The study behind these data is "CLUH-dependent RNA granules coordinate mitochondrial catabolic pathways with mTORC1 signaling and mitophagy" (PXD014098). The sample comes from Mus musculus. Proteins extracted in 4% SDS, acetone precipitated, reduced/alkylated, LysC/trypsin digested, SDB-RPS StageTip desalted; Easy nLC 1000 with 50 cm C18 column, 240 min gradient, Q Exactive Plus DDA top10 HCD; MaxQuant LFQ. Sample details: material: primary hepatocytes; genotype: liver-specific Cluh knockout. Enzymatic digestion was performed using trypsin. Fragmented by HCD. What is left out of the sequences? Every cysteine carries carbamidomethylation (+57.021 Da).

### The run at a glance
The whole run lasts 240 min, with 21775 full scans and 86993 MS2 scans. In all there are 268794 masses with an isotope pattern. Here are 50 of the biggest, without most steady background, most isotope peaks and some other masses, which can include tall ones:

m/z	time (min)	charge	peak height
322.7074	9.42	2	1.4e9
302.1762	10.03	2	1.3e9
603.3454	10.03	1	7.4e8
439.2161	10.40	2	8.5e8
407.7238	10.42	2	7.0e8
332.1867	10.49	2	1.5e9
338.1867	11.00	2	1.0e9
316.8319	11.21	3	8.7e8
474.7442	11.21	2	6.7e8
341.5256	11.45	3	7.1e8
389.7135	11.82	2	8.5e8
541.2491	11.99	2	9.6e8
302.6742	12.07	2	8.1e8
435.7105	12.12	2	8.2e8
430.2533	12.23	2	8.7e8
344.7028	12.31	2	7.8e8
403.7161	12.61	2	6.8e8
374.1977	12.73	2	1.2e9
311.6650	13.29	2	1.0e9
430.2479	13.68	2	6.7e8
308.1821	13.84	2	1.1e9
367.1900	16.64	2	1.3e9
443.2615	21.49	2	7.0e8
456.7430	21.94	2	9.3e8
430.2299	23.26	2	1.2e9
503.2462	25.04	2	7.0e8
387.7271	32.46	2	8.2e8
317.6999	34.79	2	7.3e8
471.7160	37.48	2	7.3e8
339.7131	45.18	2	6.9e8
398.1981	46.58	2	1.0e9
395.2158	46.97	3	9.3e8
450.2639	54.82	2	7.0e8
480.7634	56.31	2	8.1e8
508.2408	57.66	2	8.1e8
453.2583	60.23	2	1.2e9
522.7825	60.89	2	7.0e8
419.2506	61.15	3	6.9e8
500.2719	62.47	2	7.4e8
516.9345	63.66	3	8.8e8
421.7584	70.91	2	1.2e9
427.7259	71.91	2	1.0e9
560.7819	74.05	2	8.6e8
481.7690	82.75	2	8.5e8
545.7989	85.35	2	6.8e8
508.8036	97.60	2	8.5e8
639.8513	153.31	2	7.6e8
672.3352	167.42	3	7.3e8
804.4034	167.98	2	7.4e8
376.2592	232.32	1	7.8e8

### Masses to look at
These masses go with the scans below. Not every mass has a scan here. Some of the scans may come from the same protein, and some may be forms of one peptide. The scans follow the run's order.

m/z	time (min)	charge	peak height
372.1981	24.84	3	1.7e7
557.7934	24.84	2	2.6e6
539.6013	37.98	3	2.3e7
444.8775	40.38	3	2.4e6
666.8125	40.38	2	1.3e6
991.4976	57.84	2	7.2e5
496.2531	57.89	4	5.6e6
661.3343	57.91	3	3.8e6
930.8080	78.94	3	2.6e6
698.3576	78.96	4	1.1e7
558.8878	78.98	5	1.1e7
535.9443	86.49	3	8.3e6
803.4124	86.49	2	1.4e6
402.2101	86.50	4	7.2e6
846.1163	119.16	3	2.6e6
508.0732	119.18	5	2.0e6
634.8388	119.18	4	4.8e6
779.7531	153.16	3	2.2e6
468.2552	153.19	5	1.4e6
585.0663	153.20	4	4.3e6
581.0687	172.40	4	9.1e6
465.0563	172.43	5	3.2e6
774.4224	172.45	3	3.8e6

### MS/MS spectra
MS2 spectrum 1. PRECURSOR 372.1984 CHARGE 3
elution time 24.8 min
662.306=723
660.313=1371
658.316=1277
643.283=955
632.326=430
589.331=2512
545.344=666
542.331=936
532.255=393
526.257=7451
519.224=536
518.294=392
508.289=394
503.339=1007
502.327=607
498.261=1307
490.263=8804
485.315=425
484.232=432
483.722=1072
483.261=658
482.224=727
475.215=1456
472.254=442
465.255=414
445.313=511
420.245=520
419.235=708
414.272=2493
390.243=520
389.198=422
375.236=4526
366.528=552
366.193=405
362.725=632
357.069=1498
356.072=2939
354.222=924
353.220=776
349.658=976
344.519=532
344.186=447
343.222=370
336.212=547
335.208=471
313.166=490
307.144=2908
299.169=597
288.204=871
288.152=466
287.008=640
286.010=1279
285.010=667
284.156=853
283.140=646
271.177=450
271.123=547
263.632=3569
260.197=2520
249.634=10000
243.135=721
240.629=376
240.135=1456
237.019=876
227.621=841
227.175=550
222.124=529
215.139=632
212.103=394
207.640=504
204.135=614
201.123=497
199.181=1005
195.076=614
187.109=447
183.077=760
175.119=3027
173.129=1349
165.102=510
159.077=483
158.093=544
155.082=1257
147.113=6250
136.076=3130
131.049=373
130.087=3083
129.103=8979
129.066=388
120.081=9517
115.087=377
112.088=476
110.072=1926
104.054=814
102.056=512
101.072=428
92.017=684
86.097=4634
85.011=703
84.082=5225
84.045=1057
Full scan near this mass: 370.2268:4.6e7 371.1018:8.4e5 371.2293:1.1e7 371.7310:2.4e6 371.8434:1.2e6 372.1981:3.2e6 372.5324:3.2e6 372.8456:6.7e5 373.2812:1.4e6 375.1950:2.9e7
Interpreted peaks: 86.097 is immonium L/I, 104.054 is immonium M, 110.072 is immonium H, 112.088 is immonium R-NH3, 158.093 is y1-NH3, 175.119 is y1, 263.632 is b4++, 271.123 is b2-NH3, 271.177 is y2-NH3, 288.152 is b2, 288.204 is y2, 313.166 is b5++, 366.193 is precursor-H2O+++, 366.528 is precursor-H2O+++ isotope, 375.236 is y3, 389.198 is b3, 472.254 is y4-H2O, 490.263 is y4, 498.261 is a4, 526.257 is b4, 589.331 is y5
Call: MRTHVDSLR
Est. probability: 99%
From: Apolipoprotein A-I (Apoa1, Q00623)

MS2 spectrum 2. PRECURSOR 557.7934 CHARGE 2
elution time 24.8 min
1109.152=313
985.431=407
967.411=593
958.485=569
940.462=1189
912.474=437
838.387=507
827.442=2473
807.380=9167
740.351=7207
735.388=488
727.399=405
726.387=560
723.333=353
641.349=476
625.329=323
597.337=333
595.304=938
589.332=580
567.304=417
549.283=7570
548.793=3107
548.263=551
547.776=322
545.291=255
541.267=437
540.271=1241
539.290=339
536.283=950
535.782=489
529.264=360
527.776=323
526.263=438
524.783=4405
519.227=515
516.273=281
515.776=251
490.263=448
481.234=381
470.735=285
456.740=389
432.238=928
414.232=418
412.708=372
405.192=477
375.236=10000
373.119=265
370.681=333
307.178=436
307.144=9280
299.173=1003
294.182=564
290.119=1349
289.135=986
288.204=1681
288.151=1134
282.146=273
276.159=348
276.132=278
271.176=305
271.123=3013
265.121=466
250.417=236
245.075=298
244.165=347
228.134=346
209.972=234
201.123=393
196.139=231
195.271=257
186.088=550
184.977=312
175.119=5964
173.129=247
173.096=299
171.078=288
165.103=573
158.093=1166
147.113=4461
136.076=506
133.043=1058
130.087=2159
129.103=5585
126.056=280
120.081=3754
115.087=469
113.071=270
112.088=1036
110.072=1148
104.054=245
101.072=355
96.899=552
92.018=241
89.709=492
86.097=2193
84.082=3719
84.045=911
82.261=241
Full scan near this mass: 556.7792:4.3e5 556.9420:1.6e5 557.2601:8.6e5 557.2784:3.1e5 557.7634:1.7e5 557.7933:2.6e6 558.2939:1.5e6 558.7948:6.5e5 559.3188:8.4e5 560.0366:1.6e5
Same neutral mass as scan 1, in a different charge state and at about the same time. Shared peaks include that scan's b2, b4, y1, y2, y3, y4 and y5.
Interpreted peaks: 86.097 is immonium L/I, 104.054 is immonium M, 110.072 is immonium H, 112.088 is immonium R-NH3, 158.093 is y1-NH3, 173.129 is internal-SL-CO, 175.119 is y1, 201.123 is internal-SL, 271.123 is b2-NH3, 271.176 is y2-NH3, 288.151 is b2, 288.204 is y2, 370.681 is b6++, 375.236 is y3, 405.192 is b7-H2O++, 470.735 is b8++, 490.263 is y4, 526.263 is b4, 548.793 is precursor-H2O++, 549.283 is precursor-NH3++, 589.332 is y5, 625.329 is b5, 723.333 is b6-NH3, 726.387 is y6, 740.351 is b6, 827.442 is y7, 912.474 is a8, 940.462 is b8
Call: MRTHVDSLR
Est. probability: 99%
From: Apolipoprotein A-I (Apoa1, Q00623)

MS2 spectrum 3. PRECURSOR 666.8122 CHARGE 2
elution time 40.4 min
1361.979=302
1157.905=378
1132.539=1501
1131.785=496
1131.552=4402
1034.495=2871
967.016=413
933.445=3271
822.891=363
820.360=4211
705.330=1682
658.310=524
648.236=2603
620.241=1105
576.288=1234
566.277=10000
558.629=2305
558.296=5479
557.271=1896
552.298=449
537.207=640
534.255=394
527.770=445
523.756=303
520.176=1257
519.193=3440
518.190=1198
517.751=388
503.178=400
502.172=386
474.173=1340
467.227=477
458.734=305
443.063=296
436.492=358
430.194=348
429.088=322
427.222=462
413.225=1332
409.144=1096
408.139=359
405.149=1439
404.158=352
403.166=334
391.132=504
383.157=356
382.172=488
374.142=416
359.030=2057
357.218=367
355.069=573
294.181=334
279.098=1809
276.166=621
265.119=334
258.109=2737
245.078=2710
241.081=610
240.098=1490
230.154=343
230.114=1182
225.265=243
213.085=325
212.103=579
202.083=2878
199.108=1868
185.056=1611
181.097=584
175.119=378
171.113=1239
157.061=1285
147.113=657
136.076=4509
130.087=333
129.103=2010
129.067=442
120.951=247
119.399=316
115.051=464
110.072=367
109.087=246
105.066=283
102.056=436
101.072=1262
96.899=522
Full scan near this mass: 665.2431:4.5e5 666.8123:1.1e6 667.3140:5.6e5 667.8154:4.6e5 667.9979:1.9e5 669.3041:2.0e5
Interpreted peaks: 102.056 is immonium E, 110.072 is immonium H, 136.076 is immonium Y, 171.113 is internal-PT-CO, 175.119 is y1, 181.097 is internal-PT-H2O, 185.056 is b2-NH3, 199.108 is internal-PT, 202.083 is b2, 212.103 is internal-NP, 245.078 is internal-N(+0.98)E, 276.166 is y2, 382.172 is b4-H2O, 383.157 is b4-NH3, 408.139 is internal-N(+0.98)EY, 413.225 is y3, 427.222 is internal-PTLN(+0.98), 467.227 is y7++, 517.751 is y8++, 557.271 is y9-H2O++, 566.277 is y9++, 576.288 is y4, 705.330 is y5, 820.360 is y6, 933.445 is y7, 1034.495 is y8, 1131.552 is y9
Call: SNPTLN(+0.98)EYHTR
Est. probability: 99%
From: Apolipoprotein A-I (Apoa1, Q00623)

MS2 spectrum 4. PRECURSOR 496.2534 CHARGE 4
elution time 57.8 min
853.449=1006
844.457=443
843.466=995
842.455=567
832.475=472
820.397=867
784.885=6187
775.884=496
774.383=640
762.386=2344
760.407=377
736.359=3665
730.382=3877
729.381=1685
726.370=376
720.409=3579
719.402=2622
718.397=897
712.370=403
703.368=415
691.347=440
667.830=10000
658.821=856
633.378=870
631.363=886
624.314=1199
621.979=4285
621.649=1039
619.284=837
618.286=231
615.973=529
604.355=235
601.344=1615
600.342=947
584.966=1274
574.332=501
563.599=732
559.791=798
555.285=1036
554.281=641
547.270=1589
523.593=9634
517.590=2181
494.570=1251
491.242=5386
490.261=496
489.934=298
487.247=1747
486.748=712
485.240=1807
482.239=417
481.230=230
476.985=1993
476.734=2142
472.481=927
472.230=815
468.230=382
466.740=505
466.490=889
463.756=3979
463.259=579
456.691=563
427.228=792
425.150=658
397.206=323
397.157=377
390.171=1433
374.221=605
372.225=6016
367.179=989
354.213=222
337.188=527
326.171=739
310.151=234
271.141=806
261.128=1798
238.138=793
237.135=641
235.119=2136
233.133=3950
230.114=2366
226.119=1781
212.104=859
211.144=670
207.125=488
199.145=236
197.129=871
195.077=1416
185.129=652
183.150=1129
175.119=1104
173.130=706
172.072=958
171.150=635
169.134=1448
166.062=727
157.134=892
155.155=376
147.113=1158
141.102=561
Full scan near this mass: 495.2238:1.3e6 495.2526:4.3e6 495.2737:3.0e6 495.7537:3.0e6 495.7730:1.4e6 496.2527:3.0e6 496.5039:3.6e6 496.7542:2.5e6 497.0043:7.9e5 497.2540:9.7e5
Interpreted peaks: 175.119 is y1, 212.104 is b2-H2O, 230.114 is b2, 326.171 is b3-NH3, 397.206 is b4-NH3, 487.247 is y8-NH3++, 491.242 is y12+++, 523.593 is y13+++, 547.270 is y14+++, 559.791 is y9++, 574.332 is y5, 584.966 is y15+++, 624.314 is y10++, 658.821 is y11-H2O++, 667.830 is y11++, 736.359 is y12++, 775.884 is y13-H2O++, 784.885 is y13++, 820.397 is y14++, 842.455 is y7-NH3
Call: TQLAPHSEQMRESLAQR
Est. probability: 99%
From: Apolipoprotein A-I (Apoa1, Q00623)
Likely interfering peptide: M(+15.99)LEIDPQK (2+, m/z 495.25): 147.113 is y1, 261.128 is b2, 372.225 is y3, 390.171 is b3, 618.286 is b5, 729.381 is y6

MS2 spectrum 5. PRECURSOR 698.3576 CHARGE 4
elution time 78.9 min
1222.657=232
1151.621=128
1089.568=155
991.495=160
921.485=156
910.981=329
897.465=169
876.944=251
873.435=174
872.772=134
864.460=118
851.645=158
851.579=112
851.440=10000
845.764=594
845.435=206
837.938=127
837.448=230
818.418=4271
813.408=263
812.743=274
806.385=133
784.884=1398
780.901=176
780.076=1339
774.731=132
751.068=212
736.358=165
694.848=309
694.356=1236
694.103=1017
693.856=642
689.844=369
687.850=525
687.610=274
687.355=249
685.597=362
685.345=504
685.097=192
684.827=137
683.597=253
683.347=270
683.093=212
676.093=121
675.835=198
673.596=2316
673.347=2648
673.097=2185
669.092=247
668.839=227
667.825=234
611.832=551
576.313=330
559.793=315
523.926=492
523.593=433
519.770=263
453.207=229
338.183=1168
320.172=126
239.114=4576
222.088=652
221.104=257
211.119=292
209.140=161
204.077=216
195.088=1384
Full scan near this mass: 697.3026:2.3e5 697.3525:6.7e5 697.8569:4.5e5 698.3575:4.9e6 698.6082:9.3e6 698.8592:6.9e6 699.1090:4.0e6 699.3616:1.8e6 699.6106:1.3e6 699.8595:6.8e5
Compared with scan 4, this peptide measures about 808.42 Da heavier. Shared peaks include scan 4's y9++, y11++, y12++, y13++ and y13+++.
Interpreted peaks: 211.119 is a2, 221.104 is b2-H2O, 239.114 is b2, 320.172 is b3-H2O, 338.183 is b3, 453.207 is b4, 519.770 is b9++, 523.593 is y13+++, 523.926 is y13+++ isotope, 559.793 is y9++, 576.313 is b10++, 611.832 is b11++, 667.825 is y11++, 673.097 is y23++++, 673.347 is y23++++ isotope, 673.596 is y23++++ 2nd isotope, 693.856 is precursor-H2O++++, 694.103 is precursor-NH3++++, 694.356 is precursor-NH3++++ isotope, 736.358 is y12++, 751.068 is y19+++, 780.076 is y20+++, 784.884 is y13++, 818.418 is y21+++, 851.440 is y22+++, 872.772 is b23+++, 876.944 is y15++, 991.495 is y17++, 1151.621 is b10, 1222.657 is b11
Call: THVDSLRTQLAPHSEQMRESLAQR
Est. probability: 99%
From: Apolipoprotein A-I (Apoa1, Q00623)

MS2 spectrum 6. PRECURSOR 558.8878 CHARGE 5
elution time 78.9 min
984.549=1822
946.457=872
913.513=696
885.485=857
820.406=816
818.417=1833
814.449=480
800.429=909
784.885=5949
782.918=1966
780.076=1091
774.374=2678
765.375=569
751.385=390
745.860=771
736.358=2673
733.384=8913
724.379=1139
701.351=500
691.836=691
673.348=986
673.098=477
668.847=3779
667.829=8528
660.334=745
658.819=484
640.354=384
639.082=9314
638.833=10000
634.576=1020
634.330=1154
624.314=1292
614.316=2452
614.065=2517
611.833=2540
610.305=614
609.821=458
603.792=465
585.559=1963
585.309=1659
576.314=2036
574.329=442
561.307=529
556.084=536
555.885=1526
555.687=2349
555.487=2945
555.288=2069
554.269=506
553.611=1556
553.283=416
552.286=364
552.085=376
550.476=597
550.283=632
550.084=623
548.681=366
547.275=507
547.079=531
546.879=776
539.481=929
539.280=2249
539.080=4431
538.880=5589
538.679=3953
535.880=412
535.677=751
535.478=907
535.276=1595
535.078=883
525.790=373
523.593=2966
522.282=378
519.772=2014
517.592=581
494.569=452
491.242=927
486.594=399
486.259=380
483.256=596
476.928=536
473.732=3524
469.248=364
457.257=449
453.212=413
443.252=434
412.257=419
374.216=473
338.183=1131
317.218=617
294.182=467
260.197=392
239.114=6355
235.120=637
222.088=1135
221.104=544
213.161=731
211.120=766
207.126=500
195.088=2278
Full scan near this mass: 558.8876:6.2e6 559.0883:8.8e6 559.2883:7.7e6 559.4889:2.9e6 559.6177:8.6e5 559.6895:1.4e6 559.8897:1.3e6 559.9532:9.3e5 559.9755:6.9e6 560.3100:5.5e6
The same neutral mass as scan 5, at another charge and at about the same time. Recurring here: scan 5's b10++, b11++, y11++, y12++, y13++, y13+++, y20+++ and y21+++.
Interpreted peaks: 211.120 is a2, 221.104 is b2-H2O, 239.114 is b2, 338.183 is b3, 374.216 is y3, 453.212 is b4, 486.259 is b13+++, 486.594 is b13+++ isotope, 491.242 is y12+++, 519.772 is b9++, 523.593 is y13+++, 538.679 is y23^5, 538.880 is y23^5 isotope, 539.080 is y23^5 2nd isotope, 539.280 is y23^5 3rd isotope, 547.275 is y14+++, 555.288 is precursor-H2O^5, 555.487 is precursor-NH3^5, 555.687 is precursor-NH3^5 isotope, 555.885 is precursor-NH3^5 2nd isotope, 556.084 is precursor-NH3^5 3rd isotope, 574.329 is y5, 576.314 is b10++, 611.833 is b11++, 624.314 is y10++, 658.819 is y11-H2O++, 667.829 is y11++, 736.358 is y12++, 780.076 is y20+++, 784.885 is y13++, 818.417 is y21+++, 820.406 is y14++
Call: THVDSLRTQLAPHSEQMRESLAQR
Est. probability: 90%
From: Apolipoprotein A-I (Apoa1, Q00623)

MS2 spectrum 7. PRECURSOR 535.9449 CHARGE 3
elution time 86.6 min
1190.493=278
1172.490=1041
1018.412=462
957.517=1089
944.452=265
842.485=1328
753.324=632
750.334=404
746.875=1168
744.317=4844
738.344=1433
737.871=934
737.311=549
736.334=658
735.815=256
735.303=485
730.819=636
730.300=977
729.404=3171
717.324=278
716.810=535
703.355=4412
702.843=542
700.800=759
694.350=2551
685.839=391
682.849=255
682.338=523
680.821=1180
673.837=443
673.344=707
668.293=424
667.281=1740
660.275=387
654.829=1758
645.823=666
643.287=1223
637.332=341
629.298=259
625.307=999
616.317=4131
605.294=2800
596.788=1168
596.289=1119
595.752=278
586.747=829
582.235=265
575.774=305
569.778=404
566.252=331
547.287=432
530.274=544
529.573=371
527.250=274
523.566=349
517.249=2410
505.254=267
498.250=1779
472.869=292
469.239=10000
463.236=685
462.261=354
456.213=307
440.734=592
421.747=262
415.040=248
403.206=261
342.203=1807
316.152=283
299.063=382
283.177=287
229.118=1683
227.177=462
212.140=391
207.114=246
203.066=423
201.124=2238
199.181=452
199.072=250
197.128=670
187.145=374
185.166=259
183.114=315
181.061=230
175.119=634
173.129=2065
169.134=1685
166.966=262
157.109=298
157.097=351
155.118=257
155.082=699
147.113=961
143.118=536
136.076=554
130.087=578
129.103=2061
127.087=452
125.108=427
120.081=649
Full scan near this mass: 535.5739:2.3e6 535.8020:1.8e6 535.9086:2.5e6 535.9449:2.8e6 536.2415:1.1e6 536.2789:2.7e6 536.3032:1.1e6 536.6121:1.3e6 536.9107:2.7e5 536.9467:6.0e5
Interpreted peaks: 120.081 is immonium F, 157.109 is y1-H2O, 173.129 is a2, 175.119 is y1, 183.114 is b2-H2O, 201.124 is b2, 440.734 is y6++, 462.261 is y3, 469.239 is y11+++, 498.250 is y12+++, 505.254 is y7++, 530.274 is precursor-NH3+++, 569.778 is y8++, 596.289 is y9-H2O++, 596.788 is y9-H2O++ isotope, 605.294 is y9++, 645.823 is y10-H2O++, 654.829 is y10++, 694.350 is y11-H2O++, 703.355 is y11++, 737.871 is y12-H2O++, 746.875 is y12++
Call: LSPVAEEFRDRMR
Est. probability: 99%
From: Apolipoprotein A-I (Apoa1, Q00623)

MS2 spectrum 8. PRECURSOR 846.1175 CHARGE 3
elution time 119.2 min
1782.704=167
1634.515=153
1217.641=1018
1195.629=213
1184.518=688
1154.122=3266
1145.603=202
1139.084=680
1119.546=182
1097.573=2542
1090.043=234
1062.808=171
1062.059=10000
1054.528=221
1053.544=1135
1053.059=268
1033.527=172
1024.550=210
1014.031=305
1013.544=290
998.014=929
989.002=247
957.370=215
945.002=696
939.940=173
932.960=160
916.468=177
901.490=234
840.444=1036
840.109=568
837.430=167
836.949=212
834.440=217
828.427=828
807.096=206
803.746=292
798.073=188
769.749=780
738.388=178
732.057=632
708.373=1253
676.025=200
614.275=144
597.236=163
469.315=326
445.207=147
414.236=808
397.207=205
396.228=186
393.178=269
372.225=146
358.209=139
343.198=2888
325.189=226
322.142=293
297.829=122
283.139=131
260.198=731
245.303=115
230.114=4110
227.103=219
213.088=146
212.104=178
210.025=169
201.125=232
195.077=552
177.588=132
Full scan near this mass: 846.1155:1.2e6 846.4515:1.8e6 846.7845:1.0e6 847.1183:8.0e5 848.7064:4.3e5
Against scan 4, the neutral mass is about 554.35 Da heavier. Recurring here: that scan's b2. Moved by the same mass, divided by the ion's charge: scan 4's y10++ to 901.490 (y15++ here), y11++ to 945.002 (y16++ here), y12++ to 1013.544 (y17++ here), y13++ to 1062.059 (y18++ here), y14++ to 1097.573 (y19++ here).
Interpreted peaks: 201.125 is internal-SL, 212.104 is b2-H2O, 213.088 is b2-NH3, 230.114 is b2, 260.198 is y2, 325.189 is b3-H2O, 343.198 is b3, 396.228 is b4-H2O, 397.207 is b4-NH3, 414.236 is b4, 732.057 is y19+++, 769.749 is y20+++, 840.109 is precursor-H2O+++, 840.444 is precursor-NH3+++, 901.490 is y15++, 945.002 is y16++, 1013.544 is y17++, 1053.059 is y18-H2O++, 1053.544 is y18-NH3++, 1062.059 is y18++, 1097.573 is y19++, 1139.084 is b20++, 1145.603 is y20-NH3++, 1154.122 is y20++, 1195.629 is b21++
Call: TQLAPHSEQMRESLAQRLAELK
Est. probability: 90%
From: Apolipoprotein A-I (Apoa1, Q00623)

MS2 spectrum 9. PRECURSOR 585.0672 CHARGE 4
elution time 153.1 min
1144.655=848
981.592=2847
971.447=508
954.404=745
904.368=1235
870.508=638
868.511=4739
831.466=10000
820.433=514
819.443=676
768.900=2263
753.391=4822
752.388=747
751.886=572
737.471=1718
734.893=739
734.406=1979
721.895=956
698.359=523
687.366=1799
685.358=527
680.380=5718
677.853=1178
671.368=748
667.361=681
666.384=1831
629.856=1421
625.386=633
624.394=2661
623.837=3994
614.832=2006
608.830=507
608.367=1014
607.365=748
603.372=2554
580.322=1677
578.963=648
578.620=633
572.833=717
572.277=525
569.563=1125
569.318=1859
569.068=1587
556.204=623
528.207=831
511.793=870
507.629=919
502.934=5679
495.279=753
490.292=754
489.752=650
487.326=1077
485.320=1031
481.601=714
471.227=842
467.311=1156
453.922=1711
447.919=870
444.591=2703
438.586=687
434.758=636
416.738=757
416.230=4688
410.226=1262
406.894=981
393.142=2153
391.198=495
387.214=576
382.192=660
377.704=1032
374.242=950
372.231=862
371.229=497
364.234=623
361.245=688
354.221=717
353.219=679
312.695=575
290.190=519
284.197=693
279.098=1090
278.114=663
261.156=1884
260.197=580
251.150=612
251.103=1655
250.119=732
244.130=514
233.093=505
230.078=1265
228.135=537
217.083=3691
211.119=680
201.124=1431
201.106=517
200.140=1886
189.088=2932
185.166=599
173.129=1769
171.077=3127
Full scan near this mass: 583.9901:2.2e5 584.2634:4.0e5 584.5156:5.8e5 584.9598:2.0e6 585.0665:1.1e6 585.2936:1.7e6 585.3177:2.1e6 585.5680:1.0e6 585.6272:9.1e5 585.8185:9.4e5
Interpreted peaks: 211.119 is b2-NH3, 260.197 is y2, 361.245 is y3, 387.214 is b10+++, 453.922 is b12+++, 471.227 is internal-PMLE, 489.752 is y8++, 490.292 is y4, 502.934 is b13+++, 511.793 is b9++, 569.068 is precursor-CH4SO++++, 569.318 is precursor-CH4SO++++ isotope, 572.277 is internal-PMLET, 578.963 is b15+++, 580.322 is b10++, 603.372 is y5, 614.832 is b11-H2O++, 623.837 is b11++, 671.368 is b12-H2O++, 680.380 is b12++, 685.358 is internal-PMLETL, 734.406 is y6, 753.391 is b7, 831.466 is y7
Call: ARPALEDLRHSLM(+15.99)PMLETLK
Est. probability: 99%
From: Apolipoprotein A-I (Apoa1, Q00623)
Likely interfering peptide: TDYDNYIMIHLINK (3+, m/z 584.96): 217.083 is b2, 261.156 is y2, 374.242 is y3, 487.326 is y4, 737.471 is y6, 868.511 is y7, 981.592 is y8, 1144.655 is y9

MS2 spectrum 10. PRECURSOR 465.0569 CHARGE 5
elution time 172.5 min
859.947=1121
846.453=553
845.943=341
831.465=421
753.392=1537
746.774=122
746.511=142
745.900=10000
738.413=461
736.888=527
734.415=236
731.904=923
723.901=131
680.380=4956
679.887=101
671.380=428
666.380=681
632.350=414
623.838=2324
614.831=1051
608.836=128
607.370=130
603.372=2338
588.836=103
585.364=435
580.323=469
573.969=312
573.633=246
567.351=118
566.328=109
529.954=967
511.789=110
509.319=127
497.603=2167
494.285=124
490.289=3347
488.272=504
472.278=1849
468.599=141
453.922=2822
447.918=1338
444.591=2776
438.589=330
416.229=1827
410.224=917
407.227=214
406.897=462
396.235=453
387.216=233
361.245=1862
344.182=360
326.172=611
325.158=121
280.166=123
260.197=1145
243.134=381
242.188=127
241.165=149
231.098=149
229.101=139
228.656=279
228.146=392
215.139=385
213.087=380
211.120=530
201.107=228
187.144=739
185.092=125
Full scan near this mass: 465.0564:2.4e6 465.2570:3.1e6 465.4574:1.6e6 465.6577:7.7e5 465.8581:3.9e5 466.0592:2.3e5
Against scan 9, the neutral mass is about 15.99 Da lighter. Recurring here: that scan's b12++, b12+++, y2, y3, y4, y5, y6 and y7. Moved by the same mass, divided by the ion's charge: scan 9's b13+++ to 497.603, b15+++ to 573.633.
Interpreted peaks: 187.144 is internal-TL-CO, 201.107 is internal-MP-CO, 211.120 is b2-NH3, 213.087 is internal-ET-H2O, 215.139 is internal-TL, 228.146 is b2, 229.101 is internal-MP, 231.098 is internal-ET, 242.188 is y2-H2O, 243.134 is internal-LE, 260.197 is y2, 326.172 is internal-LET-H2O, 344.182 is internal-LET, 361.245 is y3, 387.216 is b10+++, 396.235 is b4, 407.227 is y7-H2O++, 453.922 is b12+++, 472.278 is y4-H2O, 490.289 is y4, 494.285 is internal-LRHS, 497.603 is b13+++, 509.319 is b5, 511.789 is b9++, 529.954 is b14+++, 573.633 is b15+++, 573.969 is b15+++ isotope, 580.323 is b10++, 585.364 is y5-H2O, 603.372 is y5, 614.831 is b11-H2O++, 623.838 is b11++, 671.380 is b12-H2O++, 680.380 is b12++, 734.415 is y6, 736.888 is b13-H2O++, 745.900 is b13++, 753.392 is b7, 831.465 is y7, 859.947 is b15++
Call: ARPALEDLRHSLMPMLETLK
Est. probability: 99%
From: Apolipoprotein A-I (Apoa1, Q00623)

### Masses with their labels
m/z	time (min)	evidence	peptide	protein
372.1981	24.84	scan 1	MRTHVDSLR	Apoa1
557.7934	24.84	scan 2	MRTHVDSLR	Apoa1
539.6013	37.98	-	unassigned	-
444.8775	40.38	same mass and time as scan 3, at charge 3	SNPTLN(+0.98)EYHTR	Apoa1
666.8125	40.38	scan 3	SNPTLN(+0.98)EYHTR	Apoa1
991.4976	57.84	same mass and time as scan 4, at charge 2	TQLAPHSEQMRESLAQR	Apoa1
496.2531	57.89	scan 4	TQLAPHSEQMRESLAQR	Apoa1
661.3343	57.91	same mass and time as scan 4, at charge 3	TQLAPHSEQMRESLAQR	Apoa1
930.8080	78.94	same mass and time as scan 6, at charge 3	THVDSLRTQLAPHSEQMRESLAQR	Apoa1
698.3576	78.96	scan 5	THVDSLRTQLAPHSEQMRESLAQR	Apoa1
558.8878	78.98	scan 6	THVDSLRTQLAPHSEQMRESLAQR	Apoa1
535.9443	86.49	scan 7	LSPVAEEFRDRMR	Apoa1
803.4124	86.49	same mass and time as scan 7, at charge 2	LSPVAEEFRDRMR	Apoa1
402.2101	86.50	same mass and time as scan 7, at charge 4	LSPVAEEFRDRMR	Apoa1
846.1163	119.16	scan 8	TQLAPHSEQMRESLAQRLAELK	Apoa1
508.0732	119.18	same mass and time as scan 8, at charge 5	TQLAPHSEQMRESLAQRLAELK	Apoa1
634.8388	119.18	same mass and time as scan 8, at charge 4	TQLAPHSEQMRESLAQRLAELK	Apoa1
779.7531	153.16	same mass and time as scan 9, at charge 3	ARPALEDLRHSLM(+15.99)PMLETLK	Apoa1
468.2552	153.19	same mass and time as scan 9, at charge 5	ARPALEDLRHSLM(+15.99)PMLETLK	Apoa1
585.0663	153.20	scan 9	ARPALEDLRHSLM(+15.99)PMLETLK	Apoa1
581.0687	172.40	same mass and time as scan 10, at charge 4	ARPALEDLRHSLMPMLETLK	Apoa1
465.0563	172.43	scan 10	ARPALEDLRHSLMPMLETLK	Apoa1
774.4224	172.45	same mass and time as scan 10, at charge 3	ARPALEDLRHSLMPMLETLK	Apoa1

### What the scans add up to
- Scans 1, 2, 3, 4, 5, 6, 7, 8, 9 and 10: 7 peptides of Apolipoprotein A-I (Apoa1, Q00623). These scans cover residues 164-216 and 228-247 of its 264 residues.